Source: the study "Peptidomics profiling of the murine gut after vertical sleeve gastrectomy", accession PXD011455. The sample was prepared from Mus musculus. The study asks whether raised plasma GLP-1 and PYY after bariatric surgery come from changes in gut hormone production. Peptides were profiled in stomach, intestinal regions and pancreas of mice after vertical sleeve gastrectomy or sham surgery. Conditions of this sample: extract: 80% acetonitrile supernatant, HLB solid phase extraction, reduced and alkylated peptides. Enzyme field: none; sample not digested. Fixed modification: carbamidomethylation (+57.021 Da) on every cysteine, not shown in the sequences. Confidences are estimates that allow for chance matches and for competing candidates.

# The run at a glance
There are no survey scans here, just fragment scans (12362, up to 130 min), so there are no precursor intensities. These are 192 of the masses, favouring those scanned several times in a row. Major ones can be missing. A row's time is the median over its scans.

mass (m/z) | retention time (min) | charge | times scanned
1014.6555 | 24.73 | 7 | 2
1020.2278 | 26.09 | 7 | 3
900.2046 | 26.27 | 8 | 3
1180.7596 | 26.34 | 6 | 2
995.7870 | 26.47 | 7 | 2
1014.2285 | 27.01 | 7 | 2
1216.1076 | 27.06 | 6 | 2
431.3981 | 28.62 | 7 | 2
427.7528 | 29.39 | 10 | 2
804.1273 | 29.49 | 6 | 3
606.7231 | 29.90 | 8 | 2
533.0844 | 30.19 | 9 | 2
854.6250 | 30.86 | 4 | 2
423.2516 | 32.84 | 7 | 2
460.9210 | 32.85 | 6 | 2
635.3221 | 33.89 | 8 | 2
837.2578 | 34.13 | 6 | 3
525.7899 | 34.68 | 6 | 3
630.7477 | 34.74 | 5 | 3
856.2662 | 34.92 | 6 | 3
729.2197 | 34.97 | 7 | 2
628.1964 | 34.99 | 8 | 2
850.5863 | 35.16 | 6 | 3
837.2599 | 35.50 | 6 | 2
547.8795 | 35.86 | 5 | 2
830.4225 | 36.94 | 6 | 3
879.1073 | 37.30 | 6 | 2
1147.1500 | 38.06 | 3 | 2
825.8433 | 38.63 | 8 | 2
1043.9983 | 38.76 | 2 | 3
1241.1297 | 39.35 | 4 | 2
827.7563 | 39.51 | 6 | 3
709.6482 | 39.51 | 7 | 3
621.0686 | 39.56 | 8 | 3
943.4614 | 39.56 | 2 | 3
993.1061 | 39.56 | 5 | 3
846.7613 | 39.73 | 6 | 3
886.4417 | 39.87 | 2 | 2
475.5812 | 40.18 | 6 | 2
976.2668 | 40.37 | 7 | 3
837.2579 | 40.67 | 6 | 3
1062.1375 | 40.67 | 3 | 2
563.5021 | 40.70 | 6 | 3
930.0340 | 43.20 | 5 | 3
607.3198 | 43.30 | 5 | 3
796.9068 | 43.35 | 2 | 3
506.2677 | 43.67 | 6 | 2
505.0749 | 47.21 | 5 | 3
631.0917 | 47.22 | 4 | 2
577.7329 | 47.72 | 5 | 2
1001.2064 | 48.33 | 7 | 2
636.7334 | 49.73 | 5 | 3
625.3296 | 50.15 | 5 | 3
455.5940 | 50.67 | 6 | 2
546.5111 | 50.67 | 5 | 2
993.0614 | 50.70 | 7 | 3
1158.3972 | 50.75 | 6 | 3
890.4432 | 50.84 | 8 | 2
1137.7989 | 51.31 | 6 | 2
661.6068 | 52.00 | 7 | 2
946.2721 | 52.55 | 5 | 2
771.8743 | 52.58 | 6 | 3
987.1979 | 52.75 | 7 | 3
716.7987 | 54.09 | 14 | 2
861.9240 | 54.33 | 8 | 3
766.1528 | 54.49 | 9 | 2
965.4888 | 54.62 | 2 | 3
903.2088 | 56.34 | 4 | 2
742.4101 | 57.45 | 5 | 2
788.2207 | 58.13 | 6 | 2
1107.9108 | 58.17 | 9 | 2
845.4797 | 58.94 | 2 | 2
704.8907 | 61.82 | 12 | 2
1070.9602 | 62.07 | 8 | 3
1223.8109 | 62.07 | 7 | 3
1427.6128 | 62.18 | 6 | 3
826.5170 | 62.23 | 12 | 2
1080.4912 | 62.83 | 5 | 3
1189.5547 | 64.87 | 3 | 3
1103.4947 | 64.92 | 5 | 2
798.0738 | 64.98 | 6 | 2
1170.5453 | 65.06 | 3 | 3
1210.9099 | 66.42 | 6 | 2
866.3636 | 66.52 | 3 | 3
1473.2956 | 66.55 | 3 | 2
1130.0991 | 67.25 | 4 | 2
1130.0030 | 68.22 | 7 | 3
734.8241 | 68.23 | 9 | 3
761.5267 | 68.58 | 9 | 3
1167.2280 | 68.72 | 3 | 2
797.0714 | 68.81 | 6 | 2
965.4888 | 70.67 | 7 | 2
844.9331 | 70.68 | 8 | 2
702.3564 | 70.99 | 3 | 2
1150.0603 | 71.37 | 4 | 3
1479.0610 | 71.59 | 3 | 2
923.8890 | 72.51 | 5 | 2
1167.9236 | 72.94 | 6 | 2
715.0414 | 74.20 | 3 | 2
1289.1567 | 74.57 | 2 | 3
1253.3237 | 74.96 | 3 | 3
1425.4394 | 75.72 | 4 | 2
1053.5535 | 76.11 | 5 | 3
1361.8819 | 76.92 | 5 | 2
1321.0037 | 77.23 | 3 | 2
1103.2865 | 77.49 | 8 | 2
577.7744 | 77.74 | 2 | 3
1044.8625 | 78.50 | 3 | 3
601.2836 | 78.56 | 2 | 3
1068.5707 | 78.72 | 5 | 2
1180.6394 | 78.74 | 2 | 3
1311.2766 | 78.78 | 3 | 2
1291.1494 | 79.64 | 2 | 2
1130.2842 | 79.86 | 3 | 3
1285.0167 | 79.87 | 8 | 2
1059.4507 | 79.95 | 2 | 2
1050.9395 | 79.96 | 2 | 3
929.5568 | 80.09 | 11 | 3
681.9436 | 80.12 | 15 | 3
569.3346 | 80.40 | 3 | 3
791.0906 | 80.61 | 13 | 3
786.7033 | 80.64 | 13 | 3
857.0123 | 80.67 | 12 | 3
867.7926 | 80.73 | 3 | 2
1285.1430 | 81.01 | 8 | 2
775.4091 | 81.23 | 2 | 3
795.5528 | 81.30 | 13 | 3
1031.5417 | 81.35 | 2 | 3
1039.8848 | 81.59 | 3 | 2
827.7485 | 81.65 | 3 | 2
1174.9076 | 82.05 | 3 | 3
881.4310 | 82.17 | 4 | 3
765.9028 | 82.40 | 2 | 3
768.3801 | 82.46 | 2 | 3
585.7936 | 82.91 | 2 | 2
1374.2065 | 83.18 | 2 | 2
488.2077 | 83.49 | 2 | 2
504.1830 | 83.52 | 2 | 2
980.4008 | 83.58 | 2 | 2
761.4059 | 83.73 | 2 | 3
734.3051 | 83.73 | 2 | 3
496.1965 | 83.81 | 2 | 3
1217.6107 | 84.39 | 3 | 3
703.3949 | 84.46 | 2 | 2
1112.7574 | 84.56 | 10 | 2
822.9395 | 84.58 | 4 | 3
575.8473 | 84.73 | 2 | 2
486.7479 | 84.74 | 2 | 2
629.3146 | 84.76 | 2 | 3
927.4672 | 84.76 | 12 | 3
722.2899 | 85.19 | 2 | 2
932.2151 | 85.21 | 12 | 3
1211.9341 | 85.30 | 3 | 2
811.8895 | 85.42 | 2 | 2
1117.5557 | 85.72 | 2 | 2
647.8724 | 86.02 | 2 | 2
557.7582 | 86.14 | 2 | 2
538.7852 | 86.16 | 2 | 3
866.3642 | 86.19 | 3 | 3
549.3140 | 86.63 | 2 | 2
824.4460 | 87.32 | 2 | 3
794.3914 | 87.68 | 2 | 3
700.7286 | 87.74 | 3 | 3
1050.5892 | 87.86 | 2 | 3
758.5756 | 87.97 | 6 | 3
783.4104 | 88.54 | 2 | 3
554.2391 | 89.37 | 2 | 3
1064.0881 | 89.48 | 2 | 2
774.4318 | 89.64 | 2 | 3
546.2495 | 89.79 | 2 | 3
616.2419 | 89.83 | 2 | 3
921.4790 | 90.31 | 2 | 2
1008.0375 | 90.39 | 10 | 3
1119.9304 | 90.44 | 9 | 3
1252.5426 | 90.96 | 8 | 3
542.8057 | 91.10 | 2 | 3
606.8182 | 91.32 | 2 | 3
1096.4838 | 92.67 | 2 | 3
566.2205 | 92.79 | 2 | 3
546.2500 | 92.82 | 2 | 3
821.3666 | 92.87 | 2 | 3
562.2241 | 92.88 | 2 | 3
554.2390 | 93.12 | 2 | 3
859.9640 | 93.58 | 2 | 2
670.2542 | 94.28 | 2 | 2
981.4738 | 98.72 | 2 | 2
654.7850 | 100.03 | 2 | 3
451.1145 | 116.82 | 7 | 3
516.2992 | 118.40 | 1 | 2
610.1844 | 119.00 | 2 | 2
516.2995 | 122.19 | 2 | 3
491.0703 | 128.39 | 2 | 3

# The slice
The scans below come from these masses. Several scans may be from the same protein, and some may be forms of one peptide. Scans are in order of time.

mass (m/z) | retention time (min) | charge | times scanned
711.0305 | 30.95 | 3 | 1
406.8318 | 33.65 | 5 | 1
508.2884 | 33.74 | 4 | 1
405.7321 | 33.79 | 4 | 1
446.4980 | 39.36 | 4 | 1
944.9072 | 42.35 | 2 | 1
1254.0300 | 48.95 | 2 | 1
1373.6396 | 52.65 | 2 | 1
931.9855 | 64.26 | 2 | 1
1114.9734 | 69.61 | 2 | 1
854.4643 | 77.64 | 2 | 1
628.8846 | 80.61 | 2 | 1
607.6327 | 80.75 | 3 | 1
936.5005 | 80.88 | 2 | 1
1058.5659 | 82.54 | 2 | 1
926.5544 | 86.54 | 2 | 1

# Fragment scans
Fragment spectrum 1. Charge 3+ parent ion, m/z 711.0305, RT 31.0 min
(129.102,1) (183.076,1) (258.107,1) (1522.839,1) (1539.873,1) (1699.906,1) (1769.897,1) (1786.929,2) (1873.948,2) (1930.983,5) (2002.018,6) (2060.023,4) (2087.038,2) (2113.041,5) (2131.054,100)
Putative IDs:
- (+42.01)-SAGSSCSQTPSRAIPTRRVA (confidence 0.90)
Identified fragments: b2-H2O at 183.08; b3 at 258.11; y14-NH3 at 1522.84; y14 at 1539.87; y15 at 1699.91; y16-NH3 at 1769.90; y16 at 1786.93; y17 at 1873.95; y18 at 1930.98; y19 at 2002.02; p at 2131.05

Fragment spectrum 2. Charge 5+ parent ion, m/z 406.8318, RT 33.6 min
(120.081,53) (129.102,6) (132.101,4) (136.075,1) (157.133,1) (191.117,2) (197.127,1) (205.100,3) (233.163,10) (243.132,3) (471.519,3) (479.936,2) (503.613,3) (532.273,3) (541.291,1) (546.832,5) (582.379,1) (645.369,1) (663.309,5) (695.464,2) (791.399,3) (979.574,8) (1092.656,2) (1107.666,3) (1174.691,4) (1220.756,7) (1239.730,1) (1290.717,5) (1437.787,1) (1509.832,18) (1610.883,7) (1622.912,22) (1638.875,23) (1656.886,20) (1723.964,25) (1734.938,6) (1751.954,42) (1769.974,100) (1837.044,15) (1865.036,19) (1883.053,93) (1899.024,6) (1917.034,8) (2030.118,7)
Putative IDs:
- FIGRLVRPKGDKMRDEL (confidence 0.90)
Identified fragments: imm F at 120.08; y1 at 132.10; a2 at 233.16; y2-H2O at 243.13; y4 at 532.27; y5 at 663.31; y6 at 791.40; b10-NH3 at 1107.67; b11 at 1239.73; b15-H2O at 1751.95; b15 at 1769.97; y16-H2O at 1865.04; y16 at 1883.05; b16 at 1899.02; p at 2030.12

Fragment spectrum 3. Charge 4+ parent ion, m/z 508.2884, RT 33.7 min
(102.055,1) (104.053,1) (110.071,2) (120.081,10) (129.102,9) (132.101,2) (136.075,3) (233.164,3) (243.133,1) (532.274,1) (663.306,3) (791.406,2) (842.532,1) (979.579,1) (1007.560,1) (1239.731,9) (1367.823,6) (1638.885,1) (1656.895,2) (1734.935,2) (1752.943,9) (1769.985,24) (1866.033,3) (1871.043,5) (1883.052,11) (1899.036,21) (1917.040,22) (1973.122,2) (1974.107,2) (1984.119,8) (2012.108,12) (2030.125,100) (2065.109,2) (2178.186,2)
The same neutral mass as scan 2, in a different charge state and at about the same time. Recurring here: scan 2's b11, b15, b16, y1, y4, y5, y6 and y16.
Putative IDs:
- FIGRLVRPKGDKMRDEL (confidence 0.90)
Identified fragments: imm E at 102.06; imm M at 104.05; imm F at 120.08; y1 at 132.10; a2 at 233.16; y2-H2O at 243.13; y4 at 532.27; y5 at 663.31; y6 at 791.41; b7 at 842.53; b11 at 1239.73; b12 at 1367.82; b15 at 1769.99; y16-NH3 at 1866.03; a16 at 1871.04; y16 at 1883.05; b16 at 1899.04; p at 2030.13

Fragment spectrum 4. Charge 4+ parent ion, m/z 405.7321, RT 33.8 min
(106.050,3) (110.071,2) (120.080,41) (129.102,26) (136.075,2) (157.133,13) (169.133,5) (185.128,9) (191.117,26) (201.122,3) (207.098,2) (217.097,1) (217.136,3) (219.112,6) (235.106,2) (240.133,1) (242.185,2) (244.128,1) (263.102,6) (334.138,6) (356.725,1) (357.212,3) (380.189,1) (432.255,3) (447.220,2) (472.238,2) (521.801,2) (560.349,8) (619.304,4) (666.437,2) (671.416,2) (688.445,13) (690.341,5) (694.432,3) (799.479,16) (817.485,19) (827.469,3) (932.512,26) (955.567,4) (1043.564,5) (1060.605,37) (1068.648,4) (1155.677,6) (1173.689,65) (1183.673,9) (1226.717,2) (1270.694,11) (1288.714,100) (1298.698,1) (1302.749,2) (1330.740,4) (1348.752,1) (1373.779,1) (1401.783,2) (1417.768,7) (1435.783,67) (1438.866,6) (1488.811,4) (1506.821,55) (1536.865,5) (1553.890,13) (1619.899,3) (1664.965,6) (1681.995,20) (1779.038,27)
Putative IDs:
- LAFDLKDEKKRGLS (confidence 0.99)
Identified fragments: y1 at 106.05; imm F at 120.08; a2 at 157.13; b2 at 185.13; int AF-CO at 191.12; y2-H2O at 201.12; int AF at 219.11; int FD-CO at 235.11; int LK at 242.19; int KD at 244.13; int FD at 263.10; int AFD at 334.14; int DLK at 357.21; y4 at 432.26; b4 at 447.22; int DLKD at 472.24; y9-H2O(2+) at 521.80; y5 at 560.35; y6-NH3 at 671.42; y6 at 688.45; y7-H2O at 799.48; y7 at 817.49; y8 at 932.51; y9 at 1060.61; y10-H2O at 1155.68; y10 at 1173.69; y11-H2O at 1270.69; y11 at 1288.71; a12 at 1373.78; b12 at 1401.78; y12-H2O at 1417.77; y12 at 1435.78; y13-H2O at 1488.81; y13 at 1506.82; p at 1619.90

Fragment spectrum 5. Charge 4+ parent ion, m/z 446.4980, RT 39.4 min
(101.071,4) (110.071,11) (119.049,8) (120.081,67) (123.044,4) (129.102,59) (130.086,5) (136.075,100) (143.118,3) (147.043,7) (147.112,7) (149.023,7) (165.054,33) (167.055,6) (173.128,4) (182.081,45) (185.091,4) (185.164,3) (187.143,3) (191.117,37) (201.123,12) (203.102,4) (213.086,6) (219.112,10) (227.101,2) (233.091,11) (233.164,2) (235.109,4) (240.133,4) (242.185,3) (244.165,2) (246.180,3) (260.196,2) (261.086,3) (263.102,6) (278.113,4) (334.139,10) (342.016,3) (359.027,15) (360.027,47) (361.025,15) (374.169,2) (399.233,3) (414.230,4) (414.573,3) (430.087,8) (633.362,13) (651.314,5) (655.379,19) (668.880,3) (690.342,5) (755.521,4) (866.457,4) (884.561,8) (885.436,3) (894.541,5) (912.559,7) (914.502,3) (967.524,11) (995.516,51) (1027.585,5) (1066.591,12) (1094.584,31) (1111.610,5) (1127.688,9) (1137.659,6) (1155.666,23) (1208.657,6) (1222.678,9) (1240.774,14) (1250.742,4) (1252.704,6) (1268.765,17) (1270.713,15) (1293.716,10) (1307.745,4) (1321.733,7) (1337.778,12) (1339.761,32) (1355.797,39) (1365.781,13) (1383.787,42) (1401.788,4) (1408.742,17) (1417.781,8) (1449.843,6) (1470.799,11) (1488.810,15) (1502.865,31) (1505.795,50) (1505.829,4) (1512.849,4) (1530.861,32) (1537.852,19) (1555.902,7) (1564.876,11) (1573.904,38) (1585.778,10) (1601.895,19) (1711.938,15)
Putative IDs:
- AFDLKDEKKRGLSLY (confidence 0.99)
Identified fragments: imm F at 120.08; imm Y at 136.08; y1 at 182.08; a2 at 191.12; b2 at 219.11; b3 at 334.14; y11(2+) at 668.88; b6 at 690.34; y10 at 1208.66; b12 at 1401.79; y12 at 1449.84; b13-H2O at 1470.80; b13 at 1488.81; y13 at 1564.88; a14 at 1573.90; b14 at 1601.90; y14 at 1711.94

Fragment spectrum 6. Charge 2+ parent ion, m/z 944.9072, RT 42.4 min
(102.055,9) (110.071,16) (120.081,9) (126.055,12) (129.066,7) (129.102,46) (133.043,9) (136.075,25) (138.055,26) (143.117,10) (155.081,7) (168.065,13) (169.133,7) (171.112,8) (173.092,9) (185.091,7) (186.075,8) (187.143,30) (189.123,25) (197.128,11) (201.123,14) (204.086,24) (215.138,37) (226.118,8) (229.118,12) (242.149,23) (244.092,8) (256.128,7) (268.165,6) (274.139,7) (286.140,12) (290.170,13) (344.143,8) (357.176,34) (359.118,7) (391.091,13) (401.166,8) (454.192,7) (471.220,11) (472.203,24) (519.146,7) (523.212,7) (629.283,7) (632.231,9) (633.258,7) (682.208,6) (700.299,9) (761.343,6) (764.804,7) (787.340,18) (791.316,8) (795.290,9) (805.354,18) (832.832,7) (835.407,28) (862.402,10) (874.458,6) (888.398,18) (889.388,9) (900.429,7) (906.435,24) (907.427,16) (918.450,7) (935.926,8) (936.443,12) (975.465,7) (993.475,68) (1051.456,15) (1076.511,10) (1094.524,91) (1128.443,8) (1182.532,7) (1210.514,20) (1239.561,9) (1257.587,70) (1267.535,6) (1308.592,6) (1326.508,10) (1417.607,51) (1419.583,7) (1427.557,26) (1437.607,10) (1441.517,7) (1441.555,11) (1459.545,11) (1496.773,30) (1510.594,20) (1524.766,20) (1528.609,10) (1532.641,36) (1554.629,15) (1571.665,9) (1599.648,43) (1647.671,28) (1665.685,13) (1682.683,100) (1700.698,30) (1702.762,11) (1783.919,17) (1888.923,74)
Putative IDs:
- AGIDDCYTSARGCTATLG (confidence 0.99)
Identified fragments: b2 at 129.07; imm C(cam) at 133.04; imm Y at 136.08; int TA-H2O at 155.08; y2-H2O at 171.11; int TA at 173.09; int TL-CO at 187.14; y2 at 189.12; int TL-H2O at 197.13; int ID-CO at 201.12; int TL at 215.14; int ID at 229.12; b3 at 242.15; int TAT-H2O at 256.13; int TAT at 274.14; int GID at 286.14; y3 at 290.17; int IDD at 344.14; b4 at 357.18; int DDC at 391.09; int GIDD at 401.17; b5-H2O at 454.19; b5 at 472.20; b6 at 632.23; y13-H2O(2+) at 700.30; b14(2+) at 764.80; b15-H2O(2+) at 791.32; b7 at 795.29; y8 at 835.41; y9 at 906.44; y10-H2O at 975.47; y10 at 993.48; y11-H2O at 1076.51; y11 at 1094.52; b11 at 1210.51; y12-H2O at 1239.56; y12 at 1257.59; b12 at 1267.54; y13 at 1417.61; b13 at 1427.56; b14-H2O at 1510.59; b14 at 1528.61; y14 at 1532.64; b15 at 1599.65; y15 at 1647.67; b16-H2O at 1682.68; b16 at 1700.70

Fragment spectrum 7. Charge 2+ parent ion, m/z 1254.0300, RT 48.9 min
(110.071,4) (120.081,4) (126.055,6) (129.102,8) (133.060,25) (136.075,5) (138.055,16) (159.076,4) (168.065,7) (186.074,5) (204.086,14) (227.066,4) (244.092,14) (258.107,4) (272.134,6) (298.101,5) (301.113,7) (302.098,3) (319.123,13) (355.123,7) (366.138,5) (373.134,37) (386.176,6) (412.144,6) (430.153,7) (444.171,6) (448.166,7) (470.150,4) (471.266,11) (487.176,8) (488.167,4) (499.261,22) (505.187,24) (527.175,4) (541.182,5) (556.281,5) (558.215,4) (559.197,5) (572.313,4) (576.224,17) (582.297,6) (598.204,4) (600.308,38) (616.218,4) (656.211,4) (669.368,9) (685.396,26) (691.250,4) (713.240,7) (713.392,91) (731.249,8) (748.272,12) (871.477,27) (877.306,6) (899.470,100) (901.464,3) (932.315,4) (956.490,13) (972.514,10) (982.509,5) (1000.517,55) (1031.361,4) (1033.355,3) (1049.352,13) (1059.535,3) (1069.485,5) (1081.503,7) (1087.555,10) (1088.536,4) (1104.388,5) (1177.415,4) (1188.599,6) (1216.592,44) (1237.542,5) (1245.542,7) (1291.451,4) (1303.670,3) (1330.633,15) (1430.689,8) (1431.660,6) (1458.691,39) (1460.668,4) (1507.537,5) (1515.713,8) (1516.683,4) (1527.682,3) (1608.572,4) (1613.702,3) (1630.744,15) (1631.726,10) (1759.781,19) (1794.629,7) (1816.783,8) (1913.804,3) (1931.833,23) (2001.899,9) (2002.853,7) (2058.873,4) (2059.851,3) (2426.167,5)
Putative IDs:
- RDNLTLWTSENQGDEGDAGEGEN (confidence 0.99)
Identified fragments: y1 at 133.06; y2-H2O at 244.09; int AGE at 258.11; b2 at 272.13; y3-H2O at 301.11; y3-NH3 at 302.10; y3 at 319.12; int EGDA at 373.13; b3 at 386.18; y4-H2O at 430.15; y4 at 448.17; a4 at 471.27; y5-H2O at 487.18; b4 at 499.26; y5 at 505.19; y6-H2O at 558.22; y6-NH3 at 559.20; a5 at 572.31; y6 at 576.22; b5-H2O at 582.30; b5 at 600.31; a6 at 685.40; y7 at 691.25; b6 at 713.39; y8-NH3 at 731.25; y8 at 748.27; a7 at 871.48; y9 at 877.31; b7 at 899.47; b8-H2O at 982.51; b8 at 1000.52; y11 at 1049.35; b9 at 1087.56; y12 at 1177.42; a10 at 1188.60; b10 at 1216.59; y13 at 1291.45; b11 at 1330.63; a12 at 1430.69; b12 at 1458.69; y15 at 1507.54; b13 at 1515.71; y16 at 1608.57; b14-NH3 at 1613.70; b14 at 1630.74; b15 at 1759.78; b17-H2O at 1913.80; b17 at 1931.83; b18 at 2002.85

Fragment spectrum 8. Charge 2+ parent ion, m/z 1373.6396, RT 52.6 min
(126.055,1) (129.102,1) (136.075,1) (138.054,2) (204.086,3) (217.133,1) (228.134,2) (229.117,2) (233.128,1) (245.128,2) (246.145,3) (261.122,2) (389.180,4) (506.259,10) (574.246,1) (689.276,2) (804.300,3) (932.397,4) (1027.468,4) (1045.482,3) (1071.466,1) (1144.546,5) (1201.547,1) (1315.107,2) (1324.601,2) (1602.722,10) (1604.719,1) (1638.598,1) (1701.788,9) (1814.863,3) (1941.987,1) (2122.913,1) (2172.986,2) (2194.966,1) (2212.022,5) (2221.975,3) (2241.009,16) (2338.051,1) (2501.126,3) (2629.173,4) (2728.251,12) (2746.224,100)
Putative IDs:
- FPVDDDDKIVGGYTCRESSVPYQV (confidence 0.99)
Identified fragments: imm Y at 136.08; a2 at 217.13; y2-H2O at 228.13; y2-NH3 at 229.12; b2 at 245.13; y2 at 246.15; int PYQ at 389.18; y4 at 506.26; b5 at 574.25; b6 at 689.28; b7 at 804.30; b8 at 932.40; b9-H2O at 1027.47; b9 at 1045.48; b19(2+) at 1071.47; b10 at 1144.55; b23(2+) at 1315.11; y14 at 1602.72; y15 at 1701.79; y16 at 1814.86; b20 at 2241.01; b21 at 2338.05; b22 at 2501.13; b23 at 2629.17

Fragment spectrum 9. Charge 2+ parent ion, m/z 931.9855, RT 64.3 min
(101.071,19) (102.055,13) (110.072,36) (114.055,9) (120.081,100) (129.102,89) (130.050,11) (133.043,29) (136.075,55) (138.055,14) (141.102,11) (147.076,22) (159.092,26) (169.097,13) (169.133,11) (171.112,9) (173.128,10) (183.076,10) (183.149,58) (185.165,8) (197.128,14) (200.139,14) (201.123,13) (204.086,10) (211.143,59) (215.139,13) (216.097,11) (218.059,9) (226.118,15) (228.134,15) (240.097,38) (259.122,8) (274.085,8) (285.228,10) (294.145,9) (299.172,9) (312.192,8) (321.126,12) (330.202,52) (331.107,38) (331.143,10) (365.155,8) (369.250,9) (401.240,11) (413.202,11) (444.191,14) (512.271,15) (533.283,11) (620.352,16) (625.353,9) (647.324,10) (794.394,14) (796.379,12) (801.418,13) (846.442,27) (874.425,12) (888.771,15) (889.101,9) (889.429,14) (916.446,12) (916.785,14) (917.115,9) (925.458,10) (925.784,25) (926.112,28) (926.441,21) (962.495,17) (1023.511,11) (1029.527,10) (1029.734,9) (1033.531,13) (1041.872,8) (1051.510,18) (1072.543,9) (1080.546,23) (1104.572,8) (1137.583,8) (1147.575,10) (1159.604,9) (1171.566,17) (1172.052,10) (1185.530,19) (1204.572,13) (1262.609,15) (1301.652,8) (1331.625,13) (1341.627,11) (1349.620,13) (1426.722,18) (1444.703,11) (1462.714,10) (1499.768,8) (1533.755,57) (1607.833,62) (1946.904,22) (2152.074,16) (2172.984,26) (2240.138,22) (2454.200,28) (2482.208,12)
Putative IDs:
- (-17.03)-QSTLVIAEHANDSLAPIT (confidence 0.90)
Identified fragments: imm Q at 101.07; y1-H2O at 102.06; imm H at 110.07; y2-H2O at 215.14; y3-H2O at 312.19; y3 at 330.20; y4 at 401.24; b4 at 413.20; b5 at 512.27; b6 at 625.35; b9 at 962.50; b10 at 1033.53; b11 at 1147.58; b12 at 1262.61; b13-H2O at 1331.63; b13 at 1349.62; b14-H2O at 1444.70; b14 at 1462.71; b15 at 1533.76

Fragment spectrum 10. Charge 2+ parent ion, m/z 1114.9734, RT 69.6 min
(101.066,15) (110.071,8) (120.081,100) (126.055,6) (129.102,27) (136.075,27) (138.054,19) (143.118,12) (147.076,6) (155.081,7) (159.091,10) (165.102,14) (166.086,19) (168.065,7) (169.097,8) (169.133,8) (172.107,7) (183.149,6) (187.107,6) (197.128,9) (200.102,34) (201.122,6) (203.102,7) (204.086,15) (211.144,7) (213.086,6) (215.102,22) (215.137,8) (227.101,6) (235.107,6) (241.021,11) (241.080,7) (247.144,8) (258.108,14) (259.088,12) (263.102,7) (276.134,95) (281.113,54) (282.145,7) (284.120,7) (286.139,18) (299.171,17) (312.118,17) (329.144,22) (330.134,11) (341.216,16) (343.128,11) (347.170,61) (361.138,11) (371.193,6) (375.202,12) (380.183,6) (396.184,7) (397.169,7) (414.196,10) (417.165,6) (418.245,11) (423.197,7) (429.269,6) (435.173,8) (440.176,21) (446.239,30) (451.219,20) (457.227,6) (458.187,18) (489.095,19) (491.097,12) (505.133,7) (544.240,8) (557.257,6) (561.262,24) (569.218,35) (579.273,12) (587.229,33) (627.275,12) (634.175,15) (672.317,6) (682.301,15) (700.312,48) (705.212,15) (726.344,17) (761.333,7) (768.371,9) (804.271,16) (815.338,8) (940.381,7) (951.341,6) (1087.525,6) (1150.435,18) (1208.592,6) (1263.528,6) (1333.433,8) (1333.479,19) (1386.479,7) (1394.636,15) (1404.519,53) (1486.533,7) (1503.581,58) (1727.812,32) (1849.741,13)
Putative IDs:
- EEAQEIDCNDEAVFQAVDF (confidence 0.99)
Identified fragments: imm F at 120.08; y1 at 166.09; b2-H2O at 241.08; b2 at 259.09; y2-H2O at 263.10; y2 at 281.11; int AVD at 286.14; int QAV at 299.17; b3-H2O at 312.12; int EAQ at 329.14; int FQA at 347.17; int QEI at 371.19; int VFQ at 375.20; y3 at 380.18; int QAVD at 414.20; b4-H2O at 440.18; int AVFQ at 446.24; y4 at 451.22; b4 at 458.19; int DCND at 505.13; y5-H2O at 561.26; b5-H2O at 569.22; y5 at 579.27; b5 at 587.23; a6 at 672.32; b6-H2O at 682.30; b6 at 700.31; y6 at 726.34; b7 at 815.34; b11 at 1333.48; b12 at 1404.52; b13 at 1503.58; b16 at 1849.74

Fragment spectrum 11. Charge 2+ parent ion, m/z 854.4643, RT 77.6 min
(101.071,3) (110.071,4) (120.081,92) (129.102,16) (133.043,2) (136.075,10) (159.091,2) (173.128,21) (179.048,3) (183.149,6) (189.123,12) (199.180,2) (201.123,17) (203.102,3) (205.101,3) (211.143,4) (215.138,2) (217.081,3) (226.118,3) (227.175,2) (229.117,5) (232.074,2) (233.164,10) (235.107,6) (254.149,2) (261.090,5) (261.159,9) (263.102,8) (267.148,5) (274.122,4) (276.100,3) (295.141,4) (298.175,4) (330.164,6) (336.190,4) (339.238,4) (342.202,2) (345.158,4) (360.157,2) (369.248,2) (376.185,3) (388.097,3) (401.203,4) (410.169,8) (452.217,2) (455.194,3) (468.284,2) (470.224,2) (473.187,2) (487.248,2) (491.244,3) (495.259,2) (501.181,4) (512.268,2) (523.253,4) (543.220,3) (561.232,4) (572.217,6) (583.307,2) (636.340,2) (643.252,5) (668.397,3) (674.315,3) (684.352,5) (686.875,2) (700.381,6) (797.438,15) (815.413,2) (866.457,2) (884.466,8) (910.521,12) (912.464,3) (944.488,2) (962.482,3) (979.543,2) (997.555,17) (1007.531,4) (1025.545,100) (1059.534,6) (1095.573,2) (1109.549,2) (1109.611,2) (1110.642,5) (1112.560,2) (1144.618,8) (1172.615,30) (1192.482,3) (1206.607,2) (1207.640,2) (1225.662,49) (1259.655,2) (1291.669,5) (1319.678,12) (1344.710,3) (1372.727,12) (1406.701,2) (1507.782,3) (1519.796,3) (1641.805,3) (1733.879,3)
Putative IDs:
- SLPIKESEIIDFFLG (confidence 0.98)
Identified fragments: imm F at 120.08; a2 at 173.13; y2 at 189.12; b2 at 201.12; b3 at 298.18; int SEI at 330.16; y3 at 336.19; int PIK at 339.24; int IID at 342.20; int IDF at 376.19; int DFF at 410.17; int IDFF at 523.25; b6 at 668.40; int PIKESE at 684.35; b12(2+) at 686.88; b8-H2O at 866.46; b8 at 884.47; b9-H2O at 979.54; b9 at 997.56; b10 at 1110.64; b11-H2O at 1207.64; b11 at 1225.66; b12 at 1372.73; y13 at 1507.78; b13 at 1519.80

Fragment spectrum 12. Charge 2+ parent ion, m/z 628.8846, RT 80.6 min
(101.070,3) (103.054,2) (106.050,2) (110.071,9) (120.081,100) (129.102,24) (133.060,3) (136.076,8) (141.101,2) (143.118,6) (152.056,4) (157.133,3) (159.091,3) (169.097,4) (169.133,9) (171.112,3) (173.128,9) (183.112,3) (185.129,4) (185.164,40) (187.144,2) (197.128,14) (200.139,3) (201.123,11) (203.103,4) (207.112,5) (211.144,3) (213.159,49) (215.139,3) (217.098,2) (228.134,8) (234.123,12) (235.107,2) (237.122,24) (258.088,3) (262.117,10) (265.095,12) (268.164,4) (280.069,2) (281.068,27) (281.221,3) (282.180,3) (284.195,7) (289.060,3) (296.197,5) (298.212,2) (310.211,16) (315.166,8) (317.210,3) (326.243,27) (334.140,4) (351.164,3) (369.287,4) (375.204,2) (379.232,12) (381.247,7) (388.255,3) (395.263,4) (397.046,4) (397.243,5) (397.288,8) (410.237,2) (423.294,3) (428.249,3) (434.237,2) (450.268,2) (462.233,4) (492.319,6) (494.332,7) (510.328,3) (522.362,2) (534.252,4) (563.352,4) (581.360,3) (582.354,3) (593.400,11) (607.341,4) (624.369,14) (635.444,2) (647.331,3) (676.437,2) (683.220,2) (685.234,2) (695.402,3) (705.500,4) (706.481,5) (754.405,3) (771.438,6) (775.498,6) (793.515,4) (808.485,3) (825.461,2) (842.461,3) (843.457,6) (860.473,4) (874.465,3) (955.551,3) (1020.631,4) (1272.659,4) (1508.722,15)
Putative IDs:
- LVLAPVLSLNFA (confidence 0.99)
Identified fragments: imm F at 120.08; int AP-CO at 141.10; int LA-CO at 157.13; int AP at 169.10; int PV-CO at 169.13; int LS-CO at 173.13; int LS-H2O at 183.11; int LA at 185.13; a2 at 185.16; int PV at 197.13; int LN-CO at 200.14; int LS at 201.12; b2 at 213.16; int LN at 228.13; int NF-CO at 234.12; y2 at 237.12; int NF at 262.12; int APV at 268.16; int LAP at 282.18; int VLA at 284.20; int PVL at 310.21; int SLN at 315.17; b3 at 326.24; y3-NH3 at 334.14; y3 at 351.16; int VLAP at 381.25; int PVLS at 397.24; int LSLN at 428.25; int SLNF at 462.23; b5 at 494.33; int PVLSL at 510.33; y5-NH3 at 534.25; b6 at 593.40; int PVLSLN at 624.37; y6-NH3 at 647.33; b7 at 706.48; b8-H2O at 775.50; b8 at 793.52; y8-NH3 at 843.46

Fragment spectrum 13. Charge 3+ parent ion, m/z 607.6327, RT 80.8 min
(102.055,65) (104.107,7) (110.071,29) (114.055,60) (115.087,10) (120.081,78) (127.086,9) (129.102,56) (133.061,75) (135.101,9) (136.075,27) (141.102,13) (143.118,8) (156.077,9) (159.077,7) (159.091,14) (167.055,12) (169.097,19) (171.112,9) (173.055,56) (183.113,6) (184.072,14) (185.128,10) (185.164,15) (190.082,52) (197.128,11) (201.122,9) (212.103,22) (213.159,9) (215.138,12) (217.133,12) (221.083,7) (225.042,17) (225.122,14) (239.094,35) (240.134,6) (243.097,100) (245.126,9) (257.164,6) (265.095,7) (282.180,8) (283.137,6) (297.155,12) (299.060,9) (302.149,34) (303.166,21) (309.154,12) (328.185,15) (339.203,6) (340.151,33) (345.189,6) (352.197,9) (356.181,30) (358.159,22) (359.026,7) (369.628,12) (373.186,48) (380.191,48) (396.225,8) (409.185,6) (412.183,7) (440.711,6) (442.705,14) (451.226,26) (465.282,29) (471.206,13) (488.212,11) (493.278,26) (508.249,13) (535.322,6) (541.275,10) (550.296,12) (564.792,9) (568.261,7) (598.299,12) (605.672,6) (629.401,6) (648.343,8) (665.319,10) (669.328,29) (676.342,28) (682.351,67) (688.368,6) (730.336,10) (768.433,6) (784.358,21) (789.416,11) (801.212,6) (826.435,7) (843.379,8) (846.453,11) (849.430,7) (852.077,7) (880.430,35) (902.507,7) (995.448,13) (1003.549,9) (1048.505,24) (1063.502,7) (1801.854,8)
Putative IDs:
- (+42.01)-AELDPFGAPAGAPGGPALGN (confidence 0.99)
Identified fragments: imm E at 102.06; b1 at 114.06; imm F at 120.08; y1 at 133.06; y2-NH3 at 173.06; y2 at 190.08; int PGG at 212.10; int APA at 240.13; b2 at 243.10; int PAL at 282.18; int GAPG at 283.14; int GAPA at 297.16; int PFG at 302.15; y3 at 303.17; int PGGP at 309.15; a3 at 328.19; int GPAL at 339.20; int ELD-H2O at 340.15; b3 at 356.18; int ELD at 358.16; int PFGA at 373.19; int PGGPA at 380.19; int PAGAPG at 451.23; b4 at 471.21; int PGGPAL at 493.28; int PFGAPA at 541.28; b5 at 568.26; y8-NH3 at 665.32; y8 at 682.35; b8 at 843.38

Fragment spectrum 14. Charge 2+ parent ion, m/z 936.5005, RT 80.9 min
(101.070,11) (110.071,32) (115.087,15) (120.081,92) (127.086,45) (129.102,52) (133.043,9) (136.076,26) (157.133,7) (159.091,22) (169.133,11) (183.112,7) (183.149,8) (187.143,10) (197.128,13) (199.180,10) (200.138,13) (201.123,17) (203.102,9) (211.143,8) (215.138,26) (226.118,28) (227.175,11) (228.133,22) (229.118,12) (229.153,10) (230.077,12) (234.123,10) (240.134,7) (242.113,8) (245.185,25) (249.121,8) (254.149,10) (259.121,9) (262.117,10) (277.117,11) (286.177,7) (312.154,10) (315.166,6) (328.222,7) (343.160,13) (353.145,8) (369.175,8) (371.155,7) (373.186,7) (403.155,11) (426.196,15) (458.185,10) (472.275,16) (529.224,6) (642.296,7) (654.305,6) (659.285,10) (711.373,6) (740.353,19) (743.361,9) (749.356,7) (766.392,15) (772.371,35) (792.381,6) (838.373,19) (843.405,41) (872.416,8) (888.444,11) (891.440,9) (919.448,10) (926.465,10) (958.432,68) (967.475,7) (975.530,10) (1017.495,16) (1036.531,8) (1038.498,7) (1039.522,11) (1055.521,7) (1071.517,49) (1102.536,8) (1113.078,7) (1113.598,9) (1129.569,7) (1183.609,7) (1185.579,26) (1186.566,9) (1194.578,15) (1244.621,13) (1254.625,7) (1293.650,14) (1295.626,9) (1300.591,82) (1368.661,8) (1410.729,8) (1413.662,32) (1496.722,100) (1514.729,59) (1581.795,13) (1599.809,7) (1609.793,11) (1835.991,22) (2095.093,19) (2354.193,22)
Putative IDs:
- SGGRDWLADINDITILL (confidence 0.99)
Identified fragments: imm W at 159.09; y2-H2O at 227.18; y2 at 245.19; int ITI at 328.22; int DIN at 343.16; int DIND at 458.19; b6 at 659.29; b14-NH3(2+) at 749.36; b7 at 772.37; b8 at 843.41; b9 at 958.43; b10 at 1071.52; b12 at 1300.59; b13 at 1413.66; b14-H2O at 1496.72; b14 at 1514.73; b15-H2O at 1609.79

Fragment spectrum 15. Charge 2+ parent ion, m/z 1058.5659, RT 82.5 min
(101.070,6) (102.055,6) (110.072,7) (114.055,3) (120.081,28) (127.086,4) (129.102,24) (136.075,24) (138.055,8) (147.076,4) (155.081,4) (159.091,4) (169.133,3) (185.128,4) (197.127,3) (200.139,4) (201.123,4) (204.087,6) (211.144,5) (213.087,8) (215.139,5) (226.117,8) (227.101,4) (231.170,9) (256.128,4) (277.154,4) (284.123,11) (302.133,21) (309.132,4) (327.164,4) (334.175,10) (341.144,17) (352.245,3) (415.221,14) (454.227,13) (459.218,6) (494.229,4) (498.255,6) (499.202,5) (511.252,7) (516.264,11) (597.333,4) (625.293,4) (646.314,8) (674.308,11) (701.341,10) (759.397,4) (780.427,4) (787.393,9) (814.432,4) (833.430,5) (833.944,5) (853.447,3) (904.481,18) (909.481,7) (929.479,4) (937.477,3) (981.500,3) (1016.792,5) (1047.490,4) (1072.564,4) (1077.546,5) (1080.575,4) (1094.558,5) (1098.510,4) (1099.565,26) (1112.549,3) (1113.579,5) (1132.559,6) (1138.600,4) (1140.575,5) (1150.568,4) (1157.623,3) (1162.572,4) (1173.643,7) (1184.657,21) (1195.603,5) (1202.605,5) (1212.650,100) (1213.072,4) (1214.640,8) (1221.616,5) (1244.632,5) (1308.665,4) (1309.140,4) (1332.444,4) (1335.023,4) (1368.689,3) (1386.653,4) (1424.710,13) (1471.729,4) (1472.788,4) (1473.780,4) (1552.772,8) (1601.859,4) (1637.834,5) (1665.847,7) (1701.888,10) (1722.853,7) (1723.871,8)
Putative IDs:
- (+42.01)-TSALTQGLERIPDQLGYLV (confidence 0.99)
Identified fragments: imm Q at 101.07; imm E at 102.06; imm Y at 136.08; b2-H2O at 213.09; y2 at 231.17; b3-H2O at 284.12; b3 at 302.13; int LGY at 334.18; int PDQ at 341.14; b4 at 415.22; int IPDQ at 454.23; b5-H2O at 498.26; b5 at 516.26; int PDQLGY at 674.31; b7 at 701.34; b8 at 814.43; b15(2+) at 833.43; b16-NH3(2+) at 853.45; y8 at 904.48; b10 at 1099.57; y10 at 1173.64; a11 at 1184.66; b11-NH3 at 1195.60; b11 at 1212.65; b13 at 1424.71; y13 at 1472.79; y13 iso1 at 1473.78; b14 at 1552.77; b15 at 1665.85; y15 at 1701.89

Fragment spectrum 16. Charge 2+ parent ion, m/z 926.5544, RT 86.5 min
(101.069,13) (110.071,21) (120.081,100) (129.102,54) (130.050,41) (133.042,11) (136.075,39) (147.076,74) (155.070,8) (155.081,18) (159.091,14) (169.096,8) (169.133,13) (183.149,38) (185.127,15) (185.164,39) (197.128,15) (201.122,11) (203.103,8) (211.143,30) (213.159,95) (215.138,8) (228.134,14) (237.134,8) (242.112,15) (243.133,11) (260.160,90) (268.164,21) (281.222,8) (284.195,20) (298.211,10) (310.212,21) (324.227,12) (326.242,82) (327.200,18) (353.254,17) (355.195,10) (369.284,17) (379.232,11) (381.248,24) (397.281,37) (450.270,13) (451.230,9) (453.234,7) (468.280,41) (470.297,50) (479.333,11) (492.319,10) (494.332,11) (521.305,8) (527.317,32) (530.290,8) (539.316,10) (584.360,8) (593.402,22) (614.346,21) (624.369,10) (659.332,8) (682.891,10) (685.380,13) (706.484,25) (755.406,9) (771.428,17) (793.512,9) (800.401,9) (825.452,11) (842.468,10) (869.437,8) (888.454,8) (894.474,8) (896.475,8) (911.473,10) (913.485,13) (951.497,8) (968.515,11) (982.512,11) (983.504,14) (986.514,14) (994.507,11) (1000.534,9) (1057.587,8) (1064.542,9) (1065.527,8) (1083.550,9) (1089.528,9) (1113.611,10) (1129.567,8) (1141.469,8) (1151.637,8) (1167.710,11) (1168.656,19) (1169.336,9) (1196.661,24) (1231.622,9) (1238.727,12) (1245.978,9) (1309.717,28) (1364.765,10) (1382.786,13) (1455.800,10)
Relative to scan 12, the neutral mass is about 595.34 Da heavier. Shared peaks include scan 12's b2, b3, b5, b6, b7 and b8.
Putative IDs:
- LVLAPVLSLNFASGPLLQ (confidence 0.99)
Identified fragments: imm F at 120.08; y1-NH3 at 130.05; y1 at 147.08; int GP at 155.08; int AP at 169.10; int PV-CO at 169.13; int PL-CO at 183.15; int LA at 185.13; a2 at 185.16; int PV at 197.13; int LS at 201.12; int PL at 211.14; b2 at 213.16; int LN at 228.13; int SGP at 242.11; y2-NH3 at 243.13; y2 at 260.16; int APV at 268.16; int VLA at 284.20; int PVL at 310.21; int PLL at 324.23; b3 at 326.24; int SGPL at 355.20; a4 at 369.28; int VLAP at 381.25; b4 at 397.28; y4 at 470.30; b5 at 494.33; y5 at 527.32; b6 at 593.40; y6 at 614.35; int PVLSLN at 624.37; y7 at 685.38; b7 at 706.48; b8 at 793.51; y11-NH3 at 1129.57; b11 at 1167.71; b12 at 1238.73; b14 at 1382.79; y14 at 1455.80

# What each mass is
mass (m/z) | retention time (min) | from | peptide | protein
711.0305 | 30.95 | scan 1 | (+42.01)-SAGSSCSQTPSRAIPTRRVA | Eif4ebp1
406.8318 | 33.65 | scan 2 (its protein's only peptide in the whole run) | FIGRLVRPKGDKMRDEL | Serpinh1 (rests on one peptide)
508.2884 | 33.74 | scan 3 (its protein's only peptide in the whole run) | FIGRLVRPKGDKMRDEL | Serpinh1 (rests on one peptide)
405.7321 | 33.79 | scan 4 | LAFDLKDEKKRGLS | Orm1 (or a close relative)
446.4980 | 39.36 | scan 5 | AFDLKDEKKRGLSLY | Orm1
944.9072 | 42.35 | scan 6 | AGIDDCYTSARGCTATLG | Rps2
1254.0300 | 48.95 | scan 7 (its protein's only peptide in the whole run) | RDNLTLWTSENQGDEGDAGEGEN | Ywhab (rests on one peptide)
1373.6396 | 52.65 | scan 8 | FPVDDDDKIVGGYTCRESSVPYQV | Prss2
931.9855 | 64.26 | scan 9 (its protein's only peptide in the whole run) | (-17.03)-QSTLVIAEHANDSLAPIT | Etfa (rests on one peptide)
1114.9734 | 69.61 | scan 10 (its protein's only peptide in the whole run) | EEAQEIDCNDEAVFQAVDF | Kng1 (rests on one peptide)
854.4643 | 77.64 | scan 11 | SLPIKESEIIDFFLG | Rps2
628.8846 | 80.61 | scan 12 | LVLAPVLSLNFA | Lipa
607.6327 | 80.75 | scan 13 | (+42.01)-AELDPFGAPAGAPGGPALGN | Clta
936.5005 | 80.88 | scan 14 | SGGRDWLADINDITILL | Lipa
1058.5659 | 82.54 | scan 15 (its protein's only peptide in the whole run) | (+42.01)-TSALTQGLERIPDQLGYLV | Lamtor4 (rests on one peptide)
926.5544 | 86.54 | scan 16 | LVLAPVLSLNFASGPLLQ | Lipa

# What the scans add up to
- Scans 4 and 5: 2 peptides of Alpha-1-acid glycoprotein 1 (Orm1, Q60590). These scans cover residues 131-146 of its 207 residues. 1 of the peptides could also come from a close relative.
- Scans 6 and 11: 2 peptides of Small ribosomal subunit protein uS5 (Rps2, P25444). These scans cover residues 85-99 and 217-234 of its 293 residues.
- Scans 12, 14 and 16: 3 peptides of Lysosomal acid lipase/cholesteryl ester hydrolase (Lipa, Q9Z0M5). These scans cover residues 196-213 and 339-355 of its 397 residues.